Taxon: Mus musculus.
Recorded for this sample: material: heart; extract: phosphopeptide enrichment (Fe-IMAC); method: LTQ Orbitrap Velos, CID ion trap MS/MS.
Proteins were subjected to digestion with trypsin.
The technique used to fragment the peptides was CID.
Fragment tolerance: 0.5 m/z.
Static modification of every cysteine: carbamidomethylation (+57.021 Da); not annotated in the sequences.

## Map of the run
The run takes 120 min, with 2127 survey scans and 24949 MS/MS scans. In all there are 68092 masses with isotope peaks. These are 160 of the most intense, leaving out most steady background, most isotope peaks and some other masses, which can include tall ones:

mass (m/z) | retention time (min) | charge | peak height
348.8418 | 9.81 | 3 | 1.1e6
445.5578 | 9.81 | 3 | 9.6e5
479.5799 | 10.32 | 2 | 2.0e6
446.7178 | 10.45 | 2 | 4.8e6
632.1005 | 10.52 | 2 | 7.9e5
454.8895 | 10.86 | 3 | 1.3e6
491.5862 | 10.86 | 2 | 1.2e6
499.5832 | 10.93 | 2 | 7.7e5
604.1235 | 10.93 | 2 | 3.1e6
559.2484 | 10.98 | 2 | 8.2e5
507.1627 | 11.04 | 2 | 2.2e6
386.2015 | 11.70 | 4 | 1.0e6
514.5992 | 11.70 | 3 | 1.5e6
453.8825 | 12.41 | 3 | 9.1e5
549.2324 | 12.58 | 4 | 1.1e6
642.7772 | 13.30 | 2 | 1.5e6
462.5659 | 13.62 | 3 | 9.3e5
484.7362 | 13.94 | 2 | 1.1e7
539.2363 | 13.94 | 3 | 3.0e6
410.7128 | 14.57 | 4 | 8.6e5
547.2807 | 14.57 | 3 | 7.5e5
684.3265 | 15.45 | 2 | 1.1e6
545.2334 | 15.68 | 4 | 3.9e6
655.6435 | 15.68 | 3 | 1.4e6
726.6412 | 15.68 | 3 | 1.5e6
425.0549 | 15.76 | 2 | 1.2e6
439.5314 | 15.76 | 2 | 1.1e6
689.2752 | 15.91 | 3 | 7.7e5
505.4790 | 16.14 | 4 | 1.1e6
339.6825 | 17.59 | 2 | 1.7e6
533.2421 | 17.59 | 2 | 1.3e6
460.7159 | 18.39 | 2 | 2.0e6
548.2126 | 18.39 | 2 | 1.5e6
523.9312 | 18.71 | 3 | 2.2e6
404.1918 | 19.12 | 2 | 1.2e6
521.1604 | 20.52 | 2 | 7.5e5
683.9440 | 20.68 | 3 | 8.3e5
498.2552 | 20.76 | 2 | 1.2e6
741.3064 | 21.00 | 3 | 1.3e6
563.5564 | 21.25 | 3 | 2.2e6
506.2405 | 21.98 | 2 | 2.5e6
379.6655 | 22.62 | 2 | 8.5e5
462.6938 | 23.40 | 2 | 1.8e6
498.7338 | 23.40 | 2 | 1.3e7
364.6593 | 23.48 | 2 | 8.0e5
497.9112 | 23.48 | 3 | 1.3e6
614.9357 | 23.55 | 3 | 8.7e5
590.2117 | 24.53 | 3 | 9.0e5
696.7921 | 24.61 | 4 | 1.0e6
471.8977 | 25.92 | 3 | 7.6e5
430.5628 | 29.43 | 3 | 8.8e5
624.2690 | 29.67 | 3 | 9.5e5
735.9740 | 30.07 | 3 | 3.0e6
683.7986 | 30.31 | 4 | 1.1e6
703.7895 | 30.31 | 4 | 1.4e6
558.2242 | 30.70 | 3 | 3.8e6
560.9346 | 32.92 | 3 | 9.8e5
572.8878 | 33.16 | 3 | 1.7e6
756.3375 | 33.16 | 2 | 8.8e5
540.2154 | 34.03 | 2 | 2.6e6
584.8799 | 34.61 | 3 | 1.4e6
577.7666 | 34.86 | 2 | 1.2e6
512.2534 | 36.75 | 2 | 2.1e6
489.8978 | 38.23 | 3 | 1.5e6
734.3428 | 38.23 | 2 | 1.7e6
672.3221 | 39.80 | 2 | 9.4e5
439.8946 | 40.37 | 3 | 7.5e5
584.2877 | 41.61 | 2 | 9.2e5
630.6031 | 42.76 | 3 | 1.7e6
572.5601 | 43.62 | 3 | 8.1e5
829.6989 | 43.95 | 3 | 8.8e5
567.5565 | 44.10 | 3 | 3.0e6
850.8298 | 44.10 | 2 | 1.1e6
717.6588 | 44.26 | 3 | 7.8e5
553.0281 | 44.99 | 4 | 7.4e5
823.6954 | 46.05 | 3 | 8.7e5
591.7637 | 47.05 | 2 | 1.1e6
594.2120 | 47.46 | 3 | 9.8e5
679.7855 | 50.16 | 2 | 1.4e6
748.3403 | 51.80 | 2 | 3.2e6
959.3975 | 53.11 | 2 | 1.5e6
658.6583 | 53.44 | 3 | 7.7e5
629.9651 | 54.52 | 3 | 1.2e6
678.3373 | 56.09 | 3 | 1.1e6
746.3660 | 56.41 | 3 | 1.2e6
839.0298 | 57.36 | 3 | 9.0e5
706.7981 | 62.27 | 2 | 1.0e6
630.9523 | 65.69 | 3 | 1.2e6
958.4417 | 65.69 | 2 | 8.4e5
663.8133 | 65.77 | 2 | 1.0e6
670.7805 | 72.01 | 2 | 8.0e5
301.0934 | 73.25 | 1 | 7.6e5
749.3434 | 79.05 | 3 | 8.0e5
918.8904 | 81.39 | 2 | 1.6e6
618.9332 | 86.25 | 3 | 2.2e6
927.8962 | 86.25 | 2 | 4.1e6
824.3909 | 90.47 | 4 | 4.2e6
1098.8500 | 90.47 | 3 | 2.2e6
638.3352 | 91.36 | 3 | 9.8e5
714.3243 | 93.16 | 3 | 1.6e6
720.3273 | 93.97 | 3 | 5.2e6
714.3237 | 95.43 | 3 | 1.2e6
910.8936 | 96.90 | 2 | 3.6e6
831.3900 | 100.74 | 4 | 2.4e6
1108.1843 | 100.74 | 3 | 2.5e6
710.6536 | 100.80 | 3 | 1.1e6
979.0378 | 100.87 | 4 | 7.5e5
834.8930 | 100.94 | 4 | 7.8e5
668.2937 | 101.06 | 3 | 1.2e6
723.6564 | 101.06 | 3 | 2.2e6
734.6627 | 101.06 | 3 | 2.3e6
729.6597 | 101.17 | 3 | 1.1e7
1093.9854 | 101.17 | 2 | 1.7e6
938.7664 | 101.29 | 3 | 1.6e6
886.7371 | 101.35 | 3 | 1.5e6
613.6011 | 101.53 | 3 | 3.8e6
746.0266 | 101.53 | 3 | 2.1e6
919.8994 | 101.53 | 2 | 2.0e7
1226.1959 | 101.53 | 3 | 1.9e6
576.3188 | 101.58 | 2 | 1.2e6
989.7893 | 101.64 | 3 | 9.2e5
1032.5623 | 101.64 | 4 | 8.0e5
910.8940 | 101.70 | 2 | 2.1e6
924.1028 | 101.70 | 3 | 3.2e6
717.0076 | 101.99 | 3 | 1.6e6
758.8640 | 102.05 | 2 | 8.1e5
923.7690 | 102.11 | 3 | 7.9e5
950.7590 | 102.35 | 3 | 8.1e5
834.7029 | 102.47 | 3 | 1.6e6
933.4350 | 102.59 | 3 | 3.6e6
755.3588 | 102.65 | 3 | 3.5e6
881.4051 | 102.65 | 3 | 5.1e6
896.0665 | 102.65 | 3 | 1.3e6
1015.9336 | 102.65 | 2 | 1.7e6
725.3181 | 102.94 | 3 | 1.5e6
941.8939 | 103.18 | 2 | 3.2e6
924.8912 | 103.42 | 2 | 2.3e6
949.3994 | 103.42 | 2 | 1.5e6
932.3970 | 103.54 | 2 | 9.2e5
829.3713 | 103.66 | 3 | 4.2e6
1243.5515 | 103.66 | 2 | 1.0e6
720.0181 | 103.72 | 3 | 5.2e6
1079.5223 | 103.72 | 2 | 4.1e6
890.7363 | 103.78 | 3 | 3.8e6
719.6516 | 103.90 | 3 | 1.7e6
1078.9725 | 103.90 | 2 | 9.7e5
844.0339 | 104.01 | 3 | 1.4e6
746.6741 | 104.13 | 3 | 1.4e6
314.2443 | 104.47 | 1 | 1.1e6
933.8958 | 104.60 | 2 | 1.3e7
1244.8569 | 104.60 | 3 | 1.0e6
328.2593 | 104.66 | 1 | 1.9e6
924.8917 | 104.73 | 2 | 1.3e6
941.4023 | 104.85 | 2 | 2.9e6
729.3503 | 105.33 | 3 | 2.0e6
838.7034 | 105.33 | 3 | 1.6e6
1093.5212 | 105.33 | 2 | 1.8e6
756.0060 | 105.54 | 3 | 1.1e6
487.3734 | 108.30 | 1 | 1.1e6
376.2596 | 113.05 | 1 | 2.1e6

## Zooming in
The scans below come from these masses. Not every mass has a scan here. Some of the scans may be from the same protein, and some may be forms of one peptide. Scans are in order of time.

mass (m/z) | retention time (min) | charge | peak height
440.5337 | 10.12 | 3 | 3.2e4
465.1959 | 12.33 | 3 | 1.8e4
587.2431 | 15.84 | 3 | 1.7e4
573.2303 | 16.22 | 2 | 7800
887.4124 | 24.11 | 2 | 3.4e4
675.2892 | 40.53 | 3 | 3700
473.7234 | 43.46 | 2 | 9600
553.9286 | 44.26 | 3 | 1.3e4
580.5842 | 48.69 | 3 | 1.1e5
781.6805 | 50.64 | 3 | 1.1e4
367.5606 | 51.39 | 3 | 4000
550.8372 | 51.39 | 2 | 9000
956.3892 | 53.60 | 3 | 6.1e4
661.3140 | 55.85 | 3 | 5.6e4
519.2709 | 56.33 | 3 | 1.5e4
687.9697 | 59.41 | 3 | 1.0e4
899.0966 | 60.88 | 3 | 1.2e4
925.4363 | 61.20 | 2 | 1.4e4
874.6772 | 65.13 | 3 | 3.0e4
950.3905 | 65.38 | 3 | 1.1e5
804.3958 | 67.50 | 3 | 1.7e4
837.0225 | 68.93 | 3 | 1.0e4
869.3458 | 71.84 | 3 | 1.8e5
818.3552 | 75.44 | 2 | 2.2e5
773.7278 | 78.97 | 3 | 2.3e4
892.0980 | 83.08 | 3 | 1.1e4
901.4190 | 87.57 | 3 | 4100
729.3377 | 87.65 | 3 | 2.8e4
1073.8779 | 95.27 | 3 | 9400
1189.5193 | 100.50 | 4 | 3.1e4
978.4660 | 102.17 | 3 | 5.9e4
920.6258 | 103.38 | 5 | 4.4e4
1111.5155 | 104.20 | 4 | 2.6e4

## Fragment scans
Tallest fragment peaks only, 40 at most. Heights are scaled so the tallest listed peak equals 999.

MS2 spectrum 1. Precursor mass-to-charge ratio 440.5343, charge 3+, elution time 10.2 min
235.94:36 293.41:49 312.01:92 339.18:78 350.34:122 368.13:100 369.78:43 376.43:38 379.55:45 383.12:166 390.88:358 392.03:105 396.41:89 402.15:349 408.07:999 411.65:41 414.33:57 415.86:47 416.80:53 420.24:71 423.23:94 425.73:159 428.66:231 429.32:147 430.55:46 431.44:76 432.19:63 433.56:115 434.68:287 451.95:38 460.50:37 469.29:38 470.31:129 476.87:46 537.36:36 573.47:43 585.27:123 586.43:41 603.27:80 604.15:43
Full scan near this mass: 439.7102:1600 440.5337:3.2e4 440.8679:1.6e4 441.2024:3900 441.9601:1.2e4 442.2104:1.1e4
Putative peptide: LRS(ph)PSNDSAHR (prob. 0.85); alternatively LRSPS(ph)NDSAHR (prob. 0.10)
Source protein: Zinc finger CCCH domain-containing protein 13 (Zc3h13, E9Q784)
What each peak is, assuming the first:
ion	m/z
y2	312.01
b3-98	339.18
y6^2+	350.34
b6^2+	368.13
y3	383.12
prec-98^3+	408.07
b7^2+	425.73
prec-18^3+	434.68
b8^2+	469.29
y4	470.31
y9-98^2+	476.87
y5	585.27
y5 iso1	586.43

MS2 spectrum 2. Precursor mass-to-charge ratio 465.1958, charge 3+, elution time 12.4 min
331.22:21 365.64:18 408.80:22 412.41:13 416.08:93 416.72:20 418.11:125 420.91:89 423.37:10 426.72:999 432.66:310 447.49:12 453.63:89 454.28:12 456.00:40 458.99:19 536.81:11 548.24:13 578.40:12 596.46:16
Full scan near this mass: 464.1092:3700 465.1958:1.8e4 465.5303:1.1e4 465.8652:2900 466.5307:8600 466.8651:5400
Putative peptide: ALHGAQTS(ph)DEER (prob. 0.45); alternatively ALHGAQT(ph)SDEER (prob. 0.45)
Source protein: SRA stem-loop-interacting RNA-binding protein, mitochondrial (Slirp, Q9D8T7)
What each peak is, assuming the first:
ion	m/z
b7-18^2+	331.22
y6^2+	408.80
y3-17	416.08
prec-98^3+	432.66

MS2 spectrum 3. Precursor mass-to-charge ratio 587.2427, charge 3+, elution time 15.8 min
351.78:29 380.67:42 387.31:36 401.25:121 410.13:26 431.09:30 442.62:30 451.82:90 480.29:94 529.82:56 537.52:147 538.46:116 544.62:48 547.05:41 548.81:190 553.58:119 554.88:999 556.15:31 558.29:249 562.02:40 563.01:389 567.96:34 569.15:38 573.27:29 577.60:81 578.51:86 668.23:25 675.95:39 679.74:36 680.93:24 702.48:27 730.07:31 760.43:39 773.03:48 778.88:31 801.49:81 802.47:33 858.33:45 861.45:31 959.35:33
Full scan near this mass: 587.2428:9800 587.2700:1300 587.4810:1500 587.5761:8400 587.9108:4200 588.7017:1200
Putative peptide: SKGHYEVTGS(ph)DDEAGK (prob. 0.80); alternatively SKGHYEVT(ph)GSDDEAGK (prob. 0.20)
Source protein: AHNAK nucleoprotein (Ahnak, E9Q616)
What each peak is, assuming the first:
ion	m/z
y4-17	387.31
b7^2+ or y7^2+	401.25
b8^2+	451.82
y9^2+ or b9^2+	480.29
y10^2+	529.82
prec-98^3+	554.88
y15^3+	558.29
b5	573.27
y12^2+	675.95
b6	702.48
b14-98^2+	730.07
y8-98	760.43
y14^2+	773.03
b14^2+	778.88
b7 or y7	801.49
y8	858.33
y9-98	861.45

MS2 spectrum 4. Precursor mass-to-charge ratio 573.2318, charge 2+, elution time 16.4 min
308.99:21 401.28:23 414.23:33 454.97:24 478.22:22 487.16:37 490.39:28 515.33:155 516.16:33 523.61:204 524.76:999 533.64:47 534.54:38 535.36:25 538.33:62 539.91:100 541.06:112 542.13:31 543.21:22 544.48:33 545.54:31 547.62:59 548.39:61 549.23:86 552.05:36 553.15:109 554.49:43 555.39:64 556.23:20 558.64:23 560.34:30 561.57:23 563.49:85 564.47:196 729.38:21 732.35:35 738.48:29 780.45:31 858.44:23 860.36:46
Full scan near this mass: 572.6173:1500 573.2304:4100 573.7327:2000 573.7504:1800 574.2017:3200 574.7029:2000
Putative peptide: GDLGASS(ph)PSM(ox)K (prob. 0.60); alternatively GDLGAS(ph)SPSM(ox)K (prob. 0.15); alternatively GDLGASSPS(ph)M(ox)K (prob. 0.05)
Source protein: AHNAK nucleoprotein (Ahnak, E9Q616)
What each peak is, assuming the first:
ion	m/z
b5	414.23
y4	478.22
prec-18^2+	564.47
y6	732.35
y8	860.36

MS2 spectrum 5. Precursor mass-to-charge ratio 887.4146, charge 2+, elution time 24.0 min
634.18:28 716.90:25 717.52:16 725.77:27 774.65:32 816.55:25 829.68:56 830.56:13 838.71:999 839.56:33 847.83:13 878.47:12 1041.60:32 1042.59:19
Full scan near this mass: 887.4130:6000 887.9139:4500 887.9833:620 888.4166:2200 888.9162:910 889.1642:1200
Putative peptide: (pyro)-QDS(ph)NPKPKPSNEITR (prob. 0.80); alternatively (pyro)-QDSNPKPKPS(ph)NEITR (prob. 0.05)
Source protein: Cordon-bleu protein-like 1 (Cobll1, Q3UMF0)
What each peak is, assuming the first:
ion	m/z
y11^2+	634.18
y13-98^2+	725.77
y13^2+	774.65
y7	816.55
prec-98^2+	838.71
y9	1041.60
y9 iso1	1042.59

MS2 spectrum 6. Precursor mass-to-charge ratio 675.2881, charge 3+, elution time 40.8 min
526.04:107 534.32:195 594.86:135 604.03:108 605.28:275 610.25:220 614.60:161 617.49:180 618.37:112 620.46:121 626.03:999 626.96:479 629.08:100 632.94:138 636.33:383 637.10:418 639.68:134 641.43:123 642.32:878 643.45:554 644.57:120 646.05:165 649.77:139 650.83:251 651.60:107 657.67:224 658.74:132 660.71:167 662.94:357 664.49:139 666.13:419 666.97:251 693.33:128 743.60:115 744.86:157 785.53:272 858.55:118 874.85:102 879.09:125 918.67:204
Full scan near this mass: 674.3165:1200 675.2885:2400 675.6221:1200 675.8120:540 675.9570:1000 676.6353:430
Putative peptide: STSVDDTDKSSS(ph)EAIM(ox)VR (prob. 0.20); alternatively STS(ph)VDDTDKSSSEAIM(ox)VR (prob. 0.20); alternatively STSVDDTDKSS(ph)SEAIM(ox)VR (prob. 0.15); alternatively S(ph)TSVDDTDKSSSEAIM(ox)VR (prob. 0.15)
Source protein: Cordon-bleu protein-like 1 (Cobll1, Q3UMF0), if the peptide is right
What each peak is, assuming the first:
ion	m/z
y4	534.32
y5 or b6	605.28
prec-98^3+	642.32
b12^2+	646.05
y15^2+	874.85
y16^2+	918.67

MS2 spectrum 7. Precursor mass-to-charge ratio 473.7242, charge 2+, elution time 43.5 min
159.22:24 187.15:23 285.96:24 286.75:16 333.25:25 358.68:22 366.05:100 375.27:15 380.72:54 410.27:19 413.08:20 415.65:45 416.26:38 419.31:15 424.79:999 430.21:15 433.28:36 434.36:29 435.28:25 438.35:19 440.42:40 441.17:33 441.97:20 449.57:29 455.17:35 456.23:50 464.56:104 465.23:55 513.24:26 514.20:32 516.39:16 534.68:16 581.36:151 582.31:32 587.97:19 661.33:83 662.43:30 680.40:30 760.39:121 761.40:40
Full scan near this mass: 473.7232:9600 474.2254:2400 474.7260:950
Putative peptide: SVVFTS(ph)AR (prob. 0.80); alternatively SVVFT(ph)SAR (prob. 0.20)
Source protein: Carbonic anhydrase 14 (Ca14, Q9WVT6)
What each peak is, assuming the first:
ion	m/z
a2	159.22
b2	187.15
y6^2+	380.72
y3	413.08
y4-98	416.26
prec-98^2+	424.79
b4	433.28
prec-18^2+	464.56
y4	514.20
y5	661.33
y6	760.39

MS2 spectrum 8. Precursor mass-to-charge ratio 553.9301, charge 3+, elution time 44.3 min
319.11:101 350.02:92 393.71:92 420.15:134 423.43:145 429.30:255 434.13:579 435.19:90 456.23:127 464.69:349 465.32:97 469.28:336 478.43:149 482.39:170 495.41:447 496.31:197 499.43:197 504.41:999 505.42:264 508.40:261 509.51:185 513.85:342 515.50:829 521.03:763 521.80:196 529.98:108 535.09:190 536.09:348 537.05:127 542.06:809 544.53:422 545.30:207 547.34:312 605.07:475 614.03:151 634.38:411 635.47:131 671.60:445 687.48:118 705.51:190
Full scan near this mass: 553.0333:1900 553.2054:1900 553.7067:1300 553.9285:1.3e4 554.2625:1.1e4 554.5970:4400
Putative peptide: S(ph)RTASLTSAASIDGSR (prob. 0.35); alternatively SRTAS(ph)LTSAASIDGSR (prob. 0.35); alternatively SRT(ph)ASLTSAASIDGSR (prob. 0.10); alternatively SRTASLTS(ph)AASIDGSR (prob. 0.10)
Source protein: Protein NDRG2 (Ndrg2, Q9QYG0)
What each peak is, assuming the first:
ion	m/z
y3	319.11
b8-98^2+	393.71
b9-98^2+	429.30
y4	434.13
y4 iso1	435.19
b9^2+	478.43
b11-98^2+	508.40
b10^2+	513.85
y5	547.34
b12^2+	614.03
y6	634.38
y6 iso1	635.47
b13^2+	671.60
y7	705.51

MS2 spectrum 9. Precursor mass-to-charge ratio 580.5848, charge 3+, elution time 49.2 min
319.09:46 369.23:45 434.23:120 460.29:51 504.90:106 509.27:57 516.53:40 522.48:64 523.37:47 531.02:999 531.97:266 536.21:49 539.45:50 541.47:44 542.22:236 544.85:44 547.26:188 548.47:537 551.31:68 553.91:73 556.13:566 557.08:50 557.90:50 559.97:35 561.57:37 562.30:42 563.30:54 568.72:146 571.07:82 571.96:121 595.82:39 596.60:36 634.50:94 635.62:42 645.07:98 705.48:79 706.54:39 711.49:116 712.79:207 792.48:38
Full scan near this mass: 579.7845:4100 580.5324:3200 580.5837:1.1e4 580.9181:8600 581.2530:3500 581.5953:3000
Putative peptide: S(ph)RTASLTS(ph)AASIDGSR (prob. 0.25); alternatively SRTAS(ph)LTS(ph)AASIDGSR (prob. 0.20); alternatively SRT(ph)ASLTS(ph)AASIDGSR (prob. 0.05); alternatively S(ph)RTAS(ph)LTSAASIDGSR (prob. 0.05)
Source protein: Protein NDRG2 (Ndrg2, Q9QYG0), if the peptide is right
What each peak is, assuming the first:
ion	m/z
y3	319.09
y4	434.23
b10-98^2+	504.90
y5	547.26
b10^2+	553.91
y6	634.50
y6 iso1	635.62
b12-18^2+	645.07
y7	705.48
y7 iso1	706.54
b13^2+	711.49

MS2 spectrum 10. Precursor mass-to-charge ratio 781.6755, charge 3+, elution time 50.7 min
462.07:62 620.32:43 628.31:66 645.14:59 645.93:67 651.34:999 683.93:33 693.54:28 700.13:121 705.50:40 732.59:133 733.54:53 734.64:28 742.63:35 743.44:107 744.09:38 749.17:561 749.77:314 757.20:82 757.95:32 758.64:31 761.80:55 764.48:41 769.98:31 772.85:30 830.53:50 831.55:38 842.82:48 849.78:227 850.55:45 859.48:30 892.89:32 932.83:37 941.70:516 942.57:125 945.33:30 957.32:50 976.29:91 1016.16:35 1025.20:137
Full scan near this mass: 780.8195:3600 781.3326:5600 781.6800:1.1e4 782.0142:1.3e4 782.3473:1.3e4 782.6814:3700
Putative peptide: MYS(ph)PSPSDGPASQQPLPNHPR (prob. 0.85)
Source protein: Protein transport protein Sec16A (Sec16a, E9QAT4)
What each peak is:
ion	m/z
b3	462.07
y19-98^3+	651.34
y13^2+	700.13
b6	743.44
prec-98^3+	749.17
y16^2+	849.78
y18^2+	941.70
b8	945.33
y19-98^2+	976.29
y19^2+	1025.20

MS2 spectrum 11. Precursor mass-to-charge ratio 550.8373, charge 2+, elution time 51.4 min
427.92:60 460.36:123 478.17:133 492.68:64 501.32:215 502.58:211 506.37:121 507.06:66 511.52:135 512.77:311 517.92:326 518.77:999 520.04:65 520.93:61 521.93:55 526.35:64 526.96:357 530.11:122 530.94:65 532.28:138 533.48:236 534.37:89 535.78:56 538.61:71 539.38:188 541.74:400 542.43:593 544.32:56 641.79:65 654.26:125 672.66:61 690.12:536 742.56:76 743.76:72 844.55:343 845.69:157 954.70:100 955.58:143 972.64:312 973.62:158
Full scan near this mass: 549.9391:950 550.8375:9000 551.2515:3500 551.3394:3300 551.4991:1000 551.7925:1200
Putative peptide: KQTALAELVK (prob. 0.90)
Source protein: Albumin (Alb, P07724)
What each peak is:
ion	m/z
prec-18^2+	541.74
y6	672.66
b7	742.56
y8	844.55
y8 iso1	845.69
b9	954.70
y9-17	955.58
y9	972.64
y9 iso1	973.62

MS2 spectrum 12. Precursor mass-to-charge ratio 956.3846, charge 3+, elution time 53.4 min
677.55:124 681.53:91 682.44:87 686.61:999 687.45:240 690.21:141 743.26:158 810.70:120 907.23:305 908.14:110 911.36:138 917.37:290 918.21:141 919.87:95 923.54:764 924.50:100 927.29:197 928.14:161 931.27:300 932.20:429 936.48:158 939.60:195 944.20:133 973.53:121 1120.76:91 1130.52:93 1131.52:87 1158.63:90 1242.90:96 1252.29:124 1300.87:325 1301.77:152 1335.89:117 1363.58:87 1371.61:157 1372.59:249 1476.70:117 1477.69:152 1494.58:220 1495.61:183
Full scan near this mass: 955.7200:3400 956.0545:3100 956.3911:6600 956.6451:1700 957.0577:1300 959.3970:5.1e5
Putative peptide: SRTLS(ph)Q(deam)SS(ph)ESGTLPSGPPGHTM(ox)EVSC isolated at M+1 (prob. 0.10); alternatively SRTLS(ph)QSSES(ph)GTLPSGPPGHTM(ox)EVSC isolated at M+2 (prob. 0.05); alternatively SRTLS(ph)QS(ph)SESGTLPSGPPGHTM(ox)EVSC isolated at M+2 (prob. 0.05); alternatively SRTLSQSS(ph)ES(ph)GTLPSGPPGHTM(ox)EVSC isolated at M+2 (prob. 0.05)
Source protein: Protein NDRG2 (Ndrg2, Q9QYG0), if the peptide is right
What each peak is, assuming the first:
ion	m/z
y13-18^2+	677.55
y13^2+	686.61
y14^2+ or b7-98	743.26
b17^2+ or b18-98^2+	917.37
prec-98^3+	923.54
y25^3+	927.29
y8	936.48
y10	1130.52
b24^2+	1300.87
y13	1371.61

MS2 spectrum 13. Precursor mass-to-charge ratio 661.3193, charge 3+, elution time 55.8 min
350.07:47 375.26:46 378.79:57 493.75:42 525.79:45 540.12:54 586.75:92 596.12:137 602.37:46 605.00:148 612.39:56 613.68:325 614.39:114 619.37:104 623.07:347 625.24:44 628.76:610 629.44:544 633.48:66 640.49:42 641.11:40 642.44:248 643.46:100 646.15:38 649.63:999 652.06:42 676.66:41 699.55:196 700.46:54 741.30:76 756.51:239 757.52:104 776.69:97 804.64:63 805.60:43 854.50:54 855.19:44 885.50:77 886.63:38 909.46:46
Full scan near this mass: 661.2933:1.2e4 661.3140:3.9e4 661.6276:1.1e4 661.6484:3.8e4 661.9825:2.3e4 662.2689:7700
Putative peptide: AADKDTCFSTEGPNLVTR (prob. 0.90)
Source protein: Albumin (Alb, P07724)
What each peak is:
ion	m/z
y3	375.26
y7^2+	378.79
y9^2+	493.75
b11-18^2+	605.00
b11^2+	613.68
b12^2+	642.44
y6	699.55
y6 iso1	700.46
y7	756.51
y7 iso1	757.52
b15^2+	804.64
y8	885.50
y8 iso1	886.63
b8	909.46

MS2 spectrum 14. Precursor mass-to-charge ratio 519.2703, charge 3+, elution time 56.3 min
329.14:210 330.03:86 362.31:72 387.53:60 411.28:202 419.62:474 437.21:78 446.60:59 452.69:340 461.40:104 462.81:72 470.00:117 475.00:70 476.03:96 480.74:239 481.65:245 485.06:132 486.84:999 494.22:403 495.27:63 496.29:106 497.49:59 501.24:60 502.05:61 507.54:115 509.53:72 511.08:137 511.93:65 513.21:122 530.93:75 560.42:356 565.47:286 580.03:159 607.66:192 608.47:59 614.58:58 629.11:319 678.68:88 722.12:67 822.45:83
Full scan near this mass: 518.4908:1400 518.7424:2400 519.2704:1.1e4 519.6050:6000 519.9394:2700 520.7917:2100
Putative peptide: LSVHGLKPLDS(ph)PGR (prob. 0.99)
Source protein: Thyroid hormone receptor interactor 11 (Trip11, B2RY51)
What each peak is:
ion	m/z
y3	329.14
y7-98^2+	362.31
y7^2+	411.28
y11^3+	419.62
b4	437.21
y12^3+	452.69
b13^3+	461.40
y13^3+	481.65
prec-98^3+	486.84
b5	494.22
b5 iso1	495.27
y4	496.29
y5-98	513.21
b10^2+	530.93
y10^2+	560.42
b11-98^2+	565.47
y11-98^2+	580.03
y11^2+	629.11
y12^2+	678.68
y13^2+	722.12

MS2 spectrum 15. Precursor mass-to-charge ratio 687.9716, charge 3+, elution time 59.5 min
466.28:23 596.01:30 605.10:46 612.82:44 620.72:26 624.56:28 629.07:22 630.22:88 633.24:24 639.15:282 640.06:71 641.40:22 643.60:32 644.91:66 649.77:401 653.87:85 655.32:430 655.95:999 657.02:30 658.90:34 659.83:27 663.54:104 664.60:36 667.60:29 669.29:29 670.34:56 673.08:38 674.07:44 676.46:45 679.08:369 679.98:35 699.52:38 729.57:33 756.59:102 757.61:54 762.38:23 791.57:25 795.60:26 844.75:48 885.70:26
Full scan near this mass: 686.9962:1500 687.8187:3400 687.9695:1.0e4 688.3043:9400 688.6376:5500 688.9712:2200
Compared with scan 13, this peptide measures about 79.96 Da heavier. Shared peaks include that scan's y6 and y7. Moved by the same mass, divided by the ion's charge: scan 13's b11^2+ to 653.87.
Putative peptide: AADKDTCFS(ph)TEGPNLVTR (prob. 0.65); alternatively AADKDTCFST(ph)EGPNLVTR (prob. 0.15); alternatively AADKDT(ph)CFSTEGPNLVTR (prob. 0.10)
Source protein: Albumin (Alb, P07724)
What each peak is, assuming the first:
ion	m/z
b12-98^2+	633.24
b11^2+	653.87
prec-98^3+	655.32
y6	699.52
y7	756.59
y7 iso1	757.61
b7	762.38
b15-98^2+	795.60

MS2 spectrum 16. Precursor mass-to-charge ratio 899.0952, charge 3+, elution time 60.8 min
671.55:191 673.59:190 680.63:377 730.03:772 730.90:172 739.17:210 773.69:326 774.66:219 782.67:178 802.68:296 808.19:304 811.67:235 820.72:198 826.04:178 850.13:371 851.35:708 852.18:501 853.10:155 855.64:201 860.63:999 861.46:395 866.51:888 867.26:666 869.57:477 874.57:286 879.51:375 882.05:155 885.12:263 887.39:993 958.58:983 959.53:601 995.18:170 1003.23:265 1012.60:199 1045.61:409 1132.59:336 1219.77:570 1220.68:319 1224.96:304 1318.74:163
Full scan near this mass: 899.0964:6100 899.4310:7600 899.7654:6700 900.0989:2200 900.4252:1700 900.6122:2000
Putative peptide: RQS(ph)EPHGLFASSVSSSPSTPTQVTK (prob. 0.50); alternatively RQSEPHGLFAS(ph)SVSSSPSTPTQVTK (prob. 0.25); alternatively RQSEPHGLFASS(ph)VSSSPSTPTQVTK (prob. 0.20)
Source protein: Protein kinase, AMP-activated, gamma 2 non-catalytic subunit (Prkag2, Q8BIQ9)
What each peak is, assuming the first:
ion	m/z
y6 or y20^3+	673.59
b13^2+	739.17
y16^2+ or b14^2+	782.67
b16-98^2+	820.72
b15^2+	826.04
prec-98^3+	866.51
b16^2+	869.57
y9	958.58
y9 iso1	959.53
b19-18^2+	1003.23
y10	1045.61
y11	1132.59
y12	1219.77
y12 iso1	1220.68
b23^2+	1224.96
y13	1318.74

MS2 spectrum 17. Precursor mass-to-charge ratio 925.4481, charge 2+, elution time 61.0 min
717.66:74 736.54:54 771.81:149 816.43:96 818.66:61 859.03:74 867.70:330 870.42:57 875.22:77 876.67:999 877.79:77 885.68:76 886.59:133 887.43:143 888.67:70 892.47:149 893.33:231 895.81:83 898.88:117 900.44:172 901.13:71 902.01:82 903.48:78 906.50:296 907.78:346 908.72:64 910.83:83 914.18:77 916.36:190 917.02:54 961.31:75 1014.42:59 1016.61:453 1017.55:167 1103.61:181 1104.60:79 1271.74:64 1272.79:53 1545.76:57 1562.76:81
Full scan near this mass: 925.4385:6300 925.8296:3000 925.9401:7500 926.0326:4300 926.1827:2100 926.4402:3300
Putative peptide: LPSGS(ph)GPASPTTGSAVDIR (prob. 0.65); alternatively LPS(ph)GSGPASPTTGSAVDIR (prob. 0.20)
Source protein: AHNAK nucleoprotein (Ahnak, E9Q616)
What each peak is, assuming the first:
ion	m/z
y7	717.66
b9-98	736.54
b9-18	816.43
y8	818.66
prec-98^2+	876.67
a10	903.48
prec-18^2+	916.36
b11-18	1014.42
y10	1016.61
y10 iso1	1017.55
y11	1103.61
y11 iso1	1104.60
y13	1271.74
y13 iso1	1272.79
b17	1562.76

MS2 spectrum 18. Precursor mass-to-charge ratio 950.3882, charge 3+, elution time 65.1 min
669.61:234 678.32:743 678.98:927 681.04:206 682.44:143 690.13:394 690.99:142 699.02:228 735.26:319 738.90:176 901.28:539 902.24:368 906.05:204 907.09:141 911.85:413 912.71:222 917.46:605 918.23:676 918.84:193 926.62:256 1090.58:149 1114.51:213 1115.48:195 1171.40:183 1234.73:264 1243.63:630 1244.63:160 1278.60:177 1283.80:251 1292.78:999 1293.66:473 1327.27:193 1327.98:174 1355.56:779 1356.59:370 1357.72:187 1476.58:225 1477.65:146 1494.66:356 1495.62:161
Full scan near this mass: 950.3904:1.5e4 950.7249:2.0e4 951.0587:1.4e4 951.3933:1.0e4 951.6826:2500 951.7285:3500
Putative peptide: not identified

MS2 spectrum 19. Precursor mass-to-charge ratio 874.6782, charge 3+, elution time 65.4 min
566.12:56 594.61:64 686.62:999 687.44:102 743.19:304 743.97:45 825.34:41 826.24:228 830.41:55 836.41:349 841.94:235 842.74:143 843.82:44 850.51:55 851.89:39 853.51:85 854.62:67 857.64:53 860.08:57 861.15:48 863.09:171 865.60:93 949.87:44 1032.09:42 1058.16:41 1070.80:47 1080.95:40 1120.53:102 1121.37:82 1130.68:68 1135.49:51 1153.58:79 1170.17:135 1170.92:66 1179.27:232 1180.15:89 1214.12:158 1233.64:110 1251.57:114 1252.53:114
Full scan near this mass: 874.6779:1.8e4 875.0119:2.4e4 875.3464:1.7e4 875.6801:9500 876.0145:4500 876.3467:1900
Putative peptide: TLSQS(ph)S(ph)ESGTLPSGPPGHTM(ox)EVSC (prob. 0.20); alternatively TLSQS(ph)SES(ph)GTLPSGPPGHTM(ox)EVSC (prob. 0.15); alternatively TLSQSS(ph)ES(ph)GTLPSGPPGHTM(ox)EVSC (prob. 0.10); alternatively TLS(ph)QS(ph)SESGTLPSGPPGHTM(ox)EVSC (prob. 0.10)
Source protein: Protein NDRG2 (Ndrg2, Q9QYG0), if the peptide is right
What each peak is, assuming the first:
ion	m/z
y13^2+	686.62
y14^2+	743.19
prec-98^3+	841.94
y17^2+	865.60
b21-98^2+	1080.95
b21-18^2+ or b10-18	1120.53
b11-98	1153.58
b22-18^2+	1170.17
b22^2+	1179.27
b11	1251.57

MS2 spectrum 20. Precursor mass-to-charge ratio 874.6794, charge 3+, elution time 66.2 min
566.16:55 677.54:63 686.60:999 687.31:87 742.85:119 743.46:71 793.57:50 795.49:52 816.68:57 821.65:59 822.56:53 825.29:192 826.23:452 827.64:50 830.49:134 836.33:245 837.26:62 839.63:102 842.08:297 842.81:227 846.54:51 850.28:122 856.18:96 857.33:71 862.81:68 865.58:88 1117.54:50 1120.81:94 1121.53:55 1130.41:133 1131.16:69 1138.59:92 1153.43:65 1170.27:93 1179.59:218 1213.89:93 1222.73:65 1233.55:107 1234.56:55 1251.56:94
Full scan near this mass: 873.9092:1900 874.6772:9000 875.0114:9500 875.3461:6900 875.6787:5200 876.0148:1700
Putative peptide: TLSQS(ph)S(ph)ESGTLPSGPPGHTM(ox)EVSC (prob. 0.15); alternatively TLS(ph)QS(ph)SESGTLPSGPPGHTM(ox)EVSC (prob. 0.15); alternatively TLS(ph)QSS(ph)ESGTLPSGPPGHTM(ox)EVSC (prob. 0.15); alternatively TLSQS(ph)SES(ph)GTLPSGPPGHTM(ox)EVSC (prob. 0.10)
Source protein: Protein NDRG2 (Ndrg2, Q9QYG0), if the peptide is right
What each peak is, assuming the first:
ion	m/z
y13-18^2+	677.54
y13^2+	686.60
y14^2+	742.85
y15^2+	793.57
prec-98^3+	842.08
y17^2+	865.58
b21-18^2+	1120.81
y10 or b22-98^2+	1130.41
b10	1138.59
b11-98	1153.43
b22-18^2+	1170.27
b23^2+	1222.73
b11-18	1233.55
b11	1251.56

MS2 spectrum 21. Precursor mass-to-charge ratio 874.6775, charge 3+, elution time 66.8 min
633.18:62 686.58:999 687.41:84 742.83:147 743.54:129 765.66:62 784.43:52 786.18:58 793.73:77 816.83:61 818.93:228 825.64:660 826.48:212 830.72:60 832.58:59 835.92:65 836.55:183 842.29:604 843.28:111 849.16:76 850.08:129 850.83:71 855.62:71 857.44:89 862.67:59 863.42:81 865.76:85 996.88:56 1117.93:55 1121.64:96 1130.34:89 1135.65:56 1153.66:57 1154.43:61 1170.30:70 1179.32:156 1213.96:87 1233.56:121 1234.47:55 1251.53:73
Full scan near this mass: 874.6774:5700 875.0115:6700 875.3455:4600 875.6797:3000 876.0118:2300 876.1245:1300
Putative peptide: TLS(ph)QSS(ph)ESGTLPSGPPGHTM(ox)EVSC (prob. 0.15); alternatively TLS(ph)QS(ph)SESGTLPSGPPGHTM(ox)EVSC (prob. 0.15); alternatively TLSQS(ph)S(ph)ESGTLPSGPPGHTM(ox)EVSC (prob. 0.15); alternatively TLS(ph)QSSES(ph)GTLPSGPPGHTM(ox)EVSC (prob. 0.10)
Source protein: Protein NDRG2 (Ndrg2, Q9QYG0), if the peptide is right
What each peak is, assuming the first:
ion	m/z
y13^2+	686.58
y14^2+	742.83
y15-18^2+	784.43
prec-98^3+	842.29
b17-18^2+	863.42
y17^2+	865.76
y10	1130.34
b11-98	1153.66
b22^2+	1179.32
b23-17^2+ or b23-18^2+	1213.96
b11-18	1233.56
b11	1251.53

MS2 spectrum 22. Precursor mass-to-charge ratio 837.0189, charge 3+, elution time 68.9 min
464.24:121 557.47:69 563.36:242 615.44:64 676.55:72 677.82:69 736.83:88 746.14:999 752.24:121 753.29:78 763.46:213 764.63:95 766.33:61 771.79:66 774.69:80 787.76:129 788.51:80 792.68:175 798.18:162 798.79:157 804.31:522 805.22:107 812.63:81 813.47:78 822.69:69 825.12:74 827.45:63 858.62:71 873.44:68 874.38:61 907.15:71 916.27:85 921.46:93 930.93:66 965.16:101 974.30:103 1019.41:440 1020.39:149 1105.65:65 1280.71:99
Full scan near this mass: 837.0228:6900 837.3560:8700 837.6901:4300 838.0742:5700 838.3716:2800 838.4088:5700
Putative peptide: AS(ph)SSRSS(ph)PVPIDDDTASIVSSDR (prob. 0.20); alternatively ASS(ph)SRSS(ph)PVPIDDDTASIVSSDR (prob. 0.15); alternatively ASSS(ph)RSS(ph)PVPIDDDTASIVSSDR (prob. 0.10); alternatively AS(ph)S(ph)SRSSPVPIDDDTASIVSSDR (prob. 0.10)
Source protein: Leucine-rich repeat flightless-interacting protein 2 (Lrrfip2, A0A668KLE1), if the peptide is right
What each peak is, assuming the first:
ion	m/z
y4	464.24
y5	563.36
b11^2+	615.44
y6	676.55
y14^2+	746.14
y7	763.46
y7 iso1	764.63
b14^2+	787.76
prec-98^3+	804.31
b16-98^2+	825.12
b9-98	921.46
b18-18^2+	965.16
b18^2+ or b19-98^2+	974.30
b9	1019.41
b9 iso1	1020.39
y12	1280.71

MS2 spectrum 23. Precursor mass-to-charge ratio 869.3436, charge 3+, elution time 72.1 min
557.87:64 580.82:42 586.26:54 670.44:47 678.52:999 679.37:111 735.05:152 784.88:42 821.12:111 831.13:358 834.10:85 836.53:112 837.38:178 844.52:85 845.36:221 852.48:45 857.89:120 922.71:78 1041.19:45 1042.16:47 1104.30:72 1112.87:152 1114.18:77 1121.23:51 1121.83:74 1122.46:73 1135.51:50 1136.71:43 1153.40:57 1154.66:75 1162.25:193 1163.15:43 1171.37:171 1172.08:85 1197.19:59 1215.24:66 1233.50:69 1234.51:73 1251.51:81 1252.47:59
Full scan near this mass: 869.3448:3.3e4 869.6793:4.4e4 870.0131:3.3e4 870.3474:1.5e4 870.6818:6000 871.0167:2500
Putative peptide: TLS(ph)QSS(ph)ESGTLPSGPPGHTMEVSC (prob. 0.20); alternatively TLS(ph)QS(ph)SESGTLPSGPPGHTMEVSC (prob. 0.15); alternatively TLS(ph)QSSES(ph)GTLPSGPPGHTMEVSC (prob. 0.15); alternatively T(ph)LSQSS(ph)ESGTLPSGPPGHTMEVSC (prob. 0.05)
Source protein: Protein NDRG2 (Ndrg2, Q9QYG0), if the peptide is right
What each peak is, assuming the first:
ion	m/z
y10^2+	557.87
y11^2+	586.26
y13^2+	678.52
y14^2+	735.05
prec-98^3+	836.53
y7-18	845.36
b22-18^2+ or b22-17^2+	1162.25
y11	1171.37
b11-18	1233.50
b11	1251.51
b11 iso1	1252.47

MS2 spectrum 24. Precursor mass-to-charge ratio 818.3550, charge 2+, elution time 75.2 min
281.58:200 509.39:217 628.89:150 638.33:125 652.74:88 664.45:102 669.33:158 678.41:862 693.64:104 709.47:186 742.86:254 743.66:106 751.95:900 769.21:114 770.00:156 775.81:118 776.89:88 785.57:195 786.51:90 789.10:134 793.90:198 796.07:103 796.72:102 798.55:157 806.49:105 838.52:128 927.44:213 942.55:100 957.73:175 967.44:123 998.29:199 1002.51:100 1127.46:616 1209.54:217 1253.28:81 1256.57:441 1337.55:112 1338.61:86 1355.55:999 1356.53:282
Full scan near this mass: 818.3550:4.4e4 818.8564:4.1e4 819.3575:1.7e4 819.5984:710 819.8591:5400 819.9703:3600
Putative peptide: SLPENQEEAEEVFD (prob. 0.99)
Source protein: Caveolae-associated protein 4 (Cavin4, A2AMM0)
What each peak is:
ion	m/z
y4	509.39
y5	638.33
b6	669.33
y6	709.47
b7	798.55
y7	838.52
b8	927.44
y8	967.44
b9	998.29
b10	1127.46
y10	1209.54
b11	1256.57
b12-18	1337.55
b12	1355.55
b12 iso1	1356.53

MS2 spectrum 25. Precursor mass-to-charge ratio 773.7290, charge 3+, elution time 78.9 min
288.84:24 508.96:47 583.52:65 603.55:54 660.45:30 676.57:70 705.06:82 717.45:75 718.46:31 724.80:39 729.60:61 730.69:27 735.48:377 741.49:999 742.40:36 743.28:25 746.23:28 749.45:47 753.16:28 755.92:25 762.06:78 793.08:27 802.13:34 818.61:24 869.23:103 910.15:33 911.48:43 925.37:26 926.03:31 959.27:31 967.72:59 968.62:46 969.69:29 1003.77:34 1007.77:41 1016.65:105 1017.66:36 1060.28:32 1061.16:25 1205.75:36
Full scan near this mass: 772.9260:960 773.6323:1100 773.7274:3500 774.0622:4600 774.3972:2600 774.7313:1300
Putative peptide: TVIRLPSGSGPAS(ph)PTTGSAVDIR (prob. 0.98)
Source protein: AHNAK nucleoprotein (Ahnak, E9Q616)
What each peak is:
ion	m/z
y10^2+	508.96
b5	583.52
b13-98^2+	603.55
y6	660.45
y13^2+	676.57
y14^2+	705.06
y7	717.45
y7 iso1	718.46
prec-98^3+	741.49
b7-18	749.45
b16-98^2+	753.16
b16^2+	802.13
y8	818.61
y18^2+	869.23
b20-98^2+	910.15
b9	911.48
b20^2+	959.27
b21-98^2+	967.72
y20^2+	1003.77
y10 or b21^2+	1016.65
y21^2+	1060.28
b13-98	1205.75

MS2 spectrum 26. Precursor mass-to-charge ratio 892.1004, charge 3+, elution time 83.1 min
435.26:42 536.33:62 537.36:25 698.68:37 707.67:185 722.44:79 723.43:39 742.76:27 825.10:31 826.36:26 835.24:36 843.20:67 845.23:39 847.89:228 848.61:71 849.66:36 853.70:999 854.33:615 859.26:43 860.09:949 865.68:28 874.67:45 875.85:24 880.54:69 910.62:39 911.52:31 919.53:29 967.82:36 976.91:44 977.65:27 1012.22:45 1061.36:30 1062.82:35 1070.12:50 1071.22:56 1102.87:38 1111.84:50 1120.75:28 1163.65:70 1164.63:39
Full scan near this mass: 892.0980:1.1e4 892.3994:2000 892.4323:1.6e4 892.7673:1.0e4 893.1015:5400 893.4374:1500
Putative peptide: ATSRPINLGPSS(ph)PNTEIHWTPYR (prob. 0.65); alternatively ATSRPINLGPS(ph)SPNTEIHWTPYR (prob. 0.20)
Source protein: Vinexin (Sorbs3, Q9R1Z8)
What each peak is, assuming the first:
ion	m/z
y3	435.26
y4	536.33
y4 iso1	537.36
y11^2+	707.67
b8	853.70
b9	910.62
b19^2+	1070.12
b12-98	1163.65
b12-98 iso1	1164.63

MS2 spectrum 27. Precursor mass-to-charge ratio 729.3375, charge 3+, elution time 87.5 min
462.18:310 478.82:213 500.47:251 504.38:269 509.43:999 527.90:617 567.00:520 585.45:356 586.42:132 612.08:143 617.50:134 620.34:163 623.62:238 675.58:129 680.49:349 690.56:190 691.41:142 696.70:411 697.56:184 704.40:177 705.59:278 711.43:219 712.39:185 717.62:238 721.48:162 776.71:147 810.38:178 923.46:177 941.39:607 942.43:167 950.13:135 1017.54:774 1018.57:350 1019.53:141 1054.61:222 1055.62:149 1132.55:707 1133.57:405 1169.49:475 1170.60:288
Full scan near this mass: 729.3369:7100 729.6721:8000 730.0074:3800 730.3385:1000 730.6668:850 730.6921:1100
Putative peptide: RGS(ph)GDTSSLIDPDTSLSELR (prob. 0.35); alternatively RGSGDTS(ph)SLIDPDTSLSELR (prob. 0.30); alternatively RGSGDT(ph)SSLIDPDTSLSELR (prob. 0.15); alternatively RGSGDTSS(ph)LIDPDTSLSELR (prob. 0.10)
Source protein: Leucine-rich repeat flightless-interacting protein 2 (Lrrfip2, A0A668KLE1)
What each peak is, assuming the first:
ion	m/z
b10-98^2+	478.82
y4	504.38
y9^2+	509.43
b10^2+	527.90
y10^2+	567.00
b11^2+	585.45
y5	617.50
y11^2+	623.62
prec-98^3+	696.70
y6	704.40
b8-18	810.38
b9-18	923.46
b9	941.39
b9 iso1	942.43
b18^2+	950.13
y9	1017.54
y9 iso1	1018.57
b10	1054.61
b10 iso1	1055.62
y10	1132.55
y10 iso1	1133.57
b11	1169.49
b11 iso1	1170.60

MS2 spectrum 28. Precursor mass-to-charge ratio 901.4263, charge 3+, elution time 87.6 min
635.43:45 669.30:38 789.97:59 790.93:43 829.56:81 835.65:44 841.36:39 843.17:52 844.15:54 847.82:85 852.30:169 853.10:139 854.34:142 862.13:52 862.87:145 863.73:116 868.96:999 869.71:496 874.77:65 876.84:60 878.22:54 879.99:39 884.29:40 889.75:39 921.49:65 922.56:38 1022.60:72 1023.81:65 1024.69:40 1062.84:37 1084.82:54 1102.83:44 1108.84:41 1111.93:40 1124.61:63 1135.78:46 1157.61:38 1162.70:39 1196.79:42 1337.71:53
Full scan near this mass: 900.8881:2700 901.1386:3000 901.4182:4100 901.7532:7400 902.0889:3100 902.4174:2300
Putative peptide: RGS(ph)VVSEVDDAGISDLTSLDEKSDK (prob. 0.50); alternatively RGSVVS(ph)EVDDAGISDLTSLDEKSDK (prob. 0.40)
Source protein: Leucine-rich repeat flightless-interacting protein 2 (Lrrfip2, A0A668KLE1)
What each peak is, assuming the first:
ion	m/z
y15^2+	789.97
y16^2+	847.82
prec-98^3+	868.96
y8	921.49
y8 iso1	922.56
y9	1022.60
b10	1124.61
y10	1135.78
y12	1337.71

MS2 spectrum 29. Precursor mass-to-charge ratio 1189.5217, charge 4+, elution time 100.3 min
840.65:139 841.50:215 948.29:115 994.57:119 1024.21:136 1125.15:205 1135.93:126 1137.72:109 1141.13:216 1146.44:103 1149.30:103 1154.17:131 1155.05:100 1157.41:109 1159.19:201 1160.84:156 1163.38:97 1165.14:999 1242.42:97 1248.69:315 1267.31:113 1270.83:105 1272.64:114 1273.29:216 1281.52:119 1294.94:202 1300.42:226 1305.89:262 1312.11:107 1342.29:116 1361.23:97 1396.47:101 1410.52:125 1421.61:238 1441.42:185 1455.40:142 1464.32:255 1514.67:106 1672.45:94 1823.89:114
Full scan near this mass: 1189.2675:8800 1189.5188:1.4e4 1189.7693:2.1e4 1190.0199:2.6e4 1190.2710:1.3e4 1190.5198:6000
Putative peptide: no peptide assigned

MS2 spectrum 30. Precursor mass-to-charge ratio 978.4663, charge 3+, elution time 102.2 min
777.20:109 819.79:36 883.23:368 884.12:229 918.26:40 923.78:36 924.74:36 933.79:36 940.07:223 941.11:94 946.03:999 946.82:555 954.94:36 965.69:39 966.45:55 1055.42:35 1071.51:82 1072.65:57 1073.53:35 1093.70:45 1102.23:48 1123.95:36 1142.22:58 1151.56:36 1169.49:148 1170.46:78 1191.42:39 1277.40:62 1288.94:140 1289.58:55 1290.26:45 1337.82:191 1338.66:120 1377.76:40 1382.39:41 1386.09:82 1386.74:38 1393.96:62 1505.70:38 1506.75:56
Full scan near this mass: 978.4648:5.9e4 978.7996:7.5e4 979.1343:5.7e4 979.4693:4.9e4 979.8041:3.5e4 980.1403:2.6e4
Putative peptide: RGS(ph)GDTSSLIDPDTSLSELRDIYDLK (prob. 0.60); alternatively RGSGDTS(ph)SLIDPDTSLSELRDIYDLK (prob. 0.10); alternatively RGSGDTSS(ph)LIDPDTSLSELRDIYDLK (prob. 0.10); alternatively RGSGDT(ph)SSLIDPDTSLSELRDIYDLK (prob. 0.05)
Source protein: Leucine-rich repeat flightless-interacting protein 2 (Lrrfip2, A0A668KLE1)
What each peak is, assuming the first:
ion	m/z
y13^2+	777.20
y15^2+	883.23
prec-98^3+	946.03
b11-98	1071.51
b11-98 iso1	1072.65
b21^2+	1142.22
b11-18	1151.56
b11	1169.49
b11 iso1	1170.46
y23^2+	1277.40
b24-98^2+	1288.94
b24^2+	1337.82

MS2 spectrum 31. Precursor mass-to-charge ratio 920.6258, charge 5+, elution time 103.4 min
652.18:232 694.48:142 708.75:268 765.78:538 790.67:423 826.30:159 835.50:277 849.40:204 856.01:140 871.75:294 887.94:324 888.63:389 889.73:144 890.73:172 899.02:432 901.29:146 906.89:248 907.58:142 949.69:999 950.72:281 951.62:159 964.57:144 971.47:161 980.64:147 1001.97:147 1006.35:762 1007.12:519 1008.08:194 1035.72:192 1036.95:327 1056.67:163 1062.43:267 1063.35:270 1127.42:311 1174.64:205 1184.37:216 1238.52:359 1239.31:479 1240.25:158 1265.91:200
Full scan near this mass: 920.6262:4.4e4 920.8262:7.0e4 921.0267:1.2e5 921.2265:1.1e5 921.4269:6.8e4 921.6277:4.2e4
Putative peptide: none found

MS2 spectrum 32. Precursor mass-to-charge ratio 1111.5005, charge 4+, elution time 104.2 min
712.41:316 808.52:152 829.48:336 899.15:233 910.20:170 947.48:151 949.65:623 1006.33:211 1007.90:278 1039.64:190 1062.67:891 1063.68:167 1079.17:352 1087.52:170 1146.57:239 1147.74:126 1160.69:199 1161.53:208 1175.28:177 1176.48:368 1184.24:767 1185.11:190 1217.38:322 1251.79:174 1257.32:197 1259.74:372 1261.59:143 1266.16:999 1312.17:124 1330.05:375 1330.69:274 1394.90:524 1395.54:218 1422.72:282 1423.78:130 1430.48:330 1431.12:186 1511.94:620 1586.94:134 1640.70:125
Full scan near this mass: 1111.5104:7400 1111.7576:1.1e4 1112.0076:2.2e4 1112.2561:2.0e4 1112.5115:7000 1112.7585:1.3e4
Putative peptide: (fo)-HPYFYAPELLYYAEQYNEILTQCCAEADKESCLTPK (prob. 0.35)
Source protein: Albumin (Alb, P07724), if the peptide is right
What each peak is:
ion	m/z
y15^2+	899.15
y16^2+	949.65
y17^2+	1006.33
y25^3+	1007.90
y18^2+	1062.67
b9	1146.57
b9 iso1	1147.74
b18^2+	1160.69
y20^2+	1184.24
b19^2+	1217.38
b10	1259.74
y22^2+	1330.05
y12-18	1330.69
b11	1422.72
b11 iso1	1423.78

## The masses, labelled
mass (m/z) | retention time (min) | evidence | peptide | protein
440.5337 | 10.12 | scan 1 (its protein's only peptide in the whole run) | LRS(ph)PSNDSAHR (site uncertain) | Zc3h13 (rests on one peptide)
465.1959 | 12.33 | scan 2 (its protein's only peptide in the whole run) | ALHGAQTS(ph)DEER (site uncertain) | Slirp (rests on one peptide)
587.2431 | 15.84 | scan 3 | SKGHYEVTGS(ph)DDEAGK (site uncertain) | Ahnak
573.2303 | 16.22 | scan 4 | GDLGASS(ph)PSM(ox)K (site uncertain) | Ahnak
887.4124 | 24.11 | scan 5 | (pyro)-QDS(ph)NPKPKPSNEITR (site uncertain) | Cobll1
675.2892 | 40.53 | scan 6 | STSVDDTDKSSS(ph)EAIM(ox)VR (only a guess) | Cobll1, if the peptide is right
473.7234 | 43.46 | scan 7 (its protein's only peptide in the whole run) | SVVFTS(ph)AR (site uncertain) | Ca14 (rests on one peptide)
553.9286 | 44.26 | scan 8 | S(ph)RTASLTSAASIDGSR (site uncertain) | Ndrg2
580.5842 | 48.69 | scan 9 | S(ph)RTASLTS(ph)AASIDGSR (only a guess) | Ndrg2, if the peptide is right
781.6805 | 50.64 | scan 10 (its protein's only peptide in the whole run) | MYS(ph)PSPSDGPASQQPLPNHPR | Sec16a (rests on one peptide)
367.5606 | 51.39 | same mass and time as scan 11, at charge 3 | KQTALAELVK | Alb
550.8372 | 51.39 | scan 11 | KQTALAELVK | Alb
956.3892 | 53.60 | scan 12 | SRTLS(ph)Q(deam)SS(ph)ESGTLPSGPPGHTM(ox)EVSC isolated at M+1 (only a guess) | Ndrg2, if the peptide is right
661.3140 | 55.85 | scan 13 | AADKDTCFSTEGPNLVTR | Alb
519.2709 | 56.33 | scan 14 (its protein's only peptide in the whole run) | LSVHGLKPLDS(ph)PGR | Trip11 (rests on one peptide)
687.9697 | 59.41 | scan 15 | AADKDTCFS(ph)TEGPNLVTR (site uncertain) | Alb
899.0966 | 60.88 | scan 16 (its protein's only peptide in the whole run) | RQS(ph)EPHGLFASSVSSSPSTPTQVTK (site uncertain) | Prkag2 (rests on one peptide)
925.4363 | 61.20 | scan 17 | LPSGS(ph)GPASPTTGSAVDIR (site uncertain) | Ahnak
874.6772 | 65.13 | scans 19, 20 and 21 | TLSQS(ph)S(ph)ESGTLPSGPPGHTM(ox)EVSC (only a guess) | Ndrg2, if the peptide is right
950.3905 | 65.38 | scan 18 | no label | -
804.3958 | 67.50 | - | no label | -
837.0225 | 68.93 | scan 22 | AS(ph)SSRSS(ph)PVPIDDDTASIVSSDR (only a guess) | Lrrfip2, if the peptide is right
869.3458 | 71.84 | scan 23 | TLS(ph)QSS(ph)ESGTLPSGPPGHTMEVSC (only a guess) | Ndrg2, if the peptide is right
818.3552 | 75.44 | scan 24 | SLPENQEEAEEVFD | Cavin4
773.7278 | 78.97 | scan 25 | TVIRLPSGSGPAS(ph)PTTGSAVDIR | Ahnak
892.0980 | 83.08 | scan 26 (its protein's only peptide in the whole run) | ATSRPINLGPSS(ph)PNTEIHWTPYR (site uncertain) | Sorbs3 (rests on one peptide)
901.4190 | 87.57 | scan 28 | RGS(ph)VVSEVDDAGISDLTSLDEKSDK (site uncertain) | Lrrfip2
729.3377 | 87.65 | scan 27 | RGS(ph)GDTSSLIDPDTSLSELR (site uncertain) | Lrrfip2
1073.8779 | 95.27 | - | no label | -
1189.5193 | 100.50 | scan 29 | no label | -
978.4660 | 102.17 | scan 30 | RGS(ph)GDTSSLIDPDTSLSELRDIYDLK (site uncertain) | Lrrfip2
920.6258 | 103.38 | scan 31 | no label | -
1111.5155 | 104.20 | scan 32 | (fo)-HPYFYAPELLYYAEQYNEILTQCCAEADKESCLTPK (only a guess) | Alb, if the peptide is right

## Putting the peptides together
- Scans 3, 4, 17 and 25: 4 peptides of AHNAK nucleoprotein (Ahnak, E9Q616). These scans cover residues 205-227, 5093-5103 and 5598-5613 of its 5656 residues.
- Scans 11, 13 and 15: 2 peptides of Albumin (Alb, P07724). These scans cover residues 549-558 and 585-602 of its 608 residues. Scan 32 may belong here too.
- Scans 27, 28 and 30: 3 peptides of Leucine-rich repeat flightless-interacting protein 2 (Lrrfip2, A0A668KLE1). These scans cover residues 275-299 and 327-352 of its 722 residues. Scan 22 may belong here too.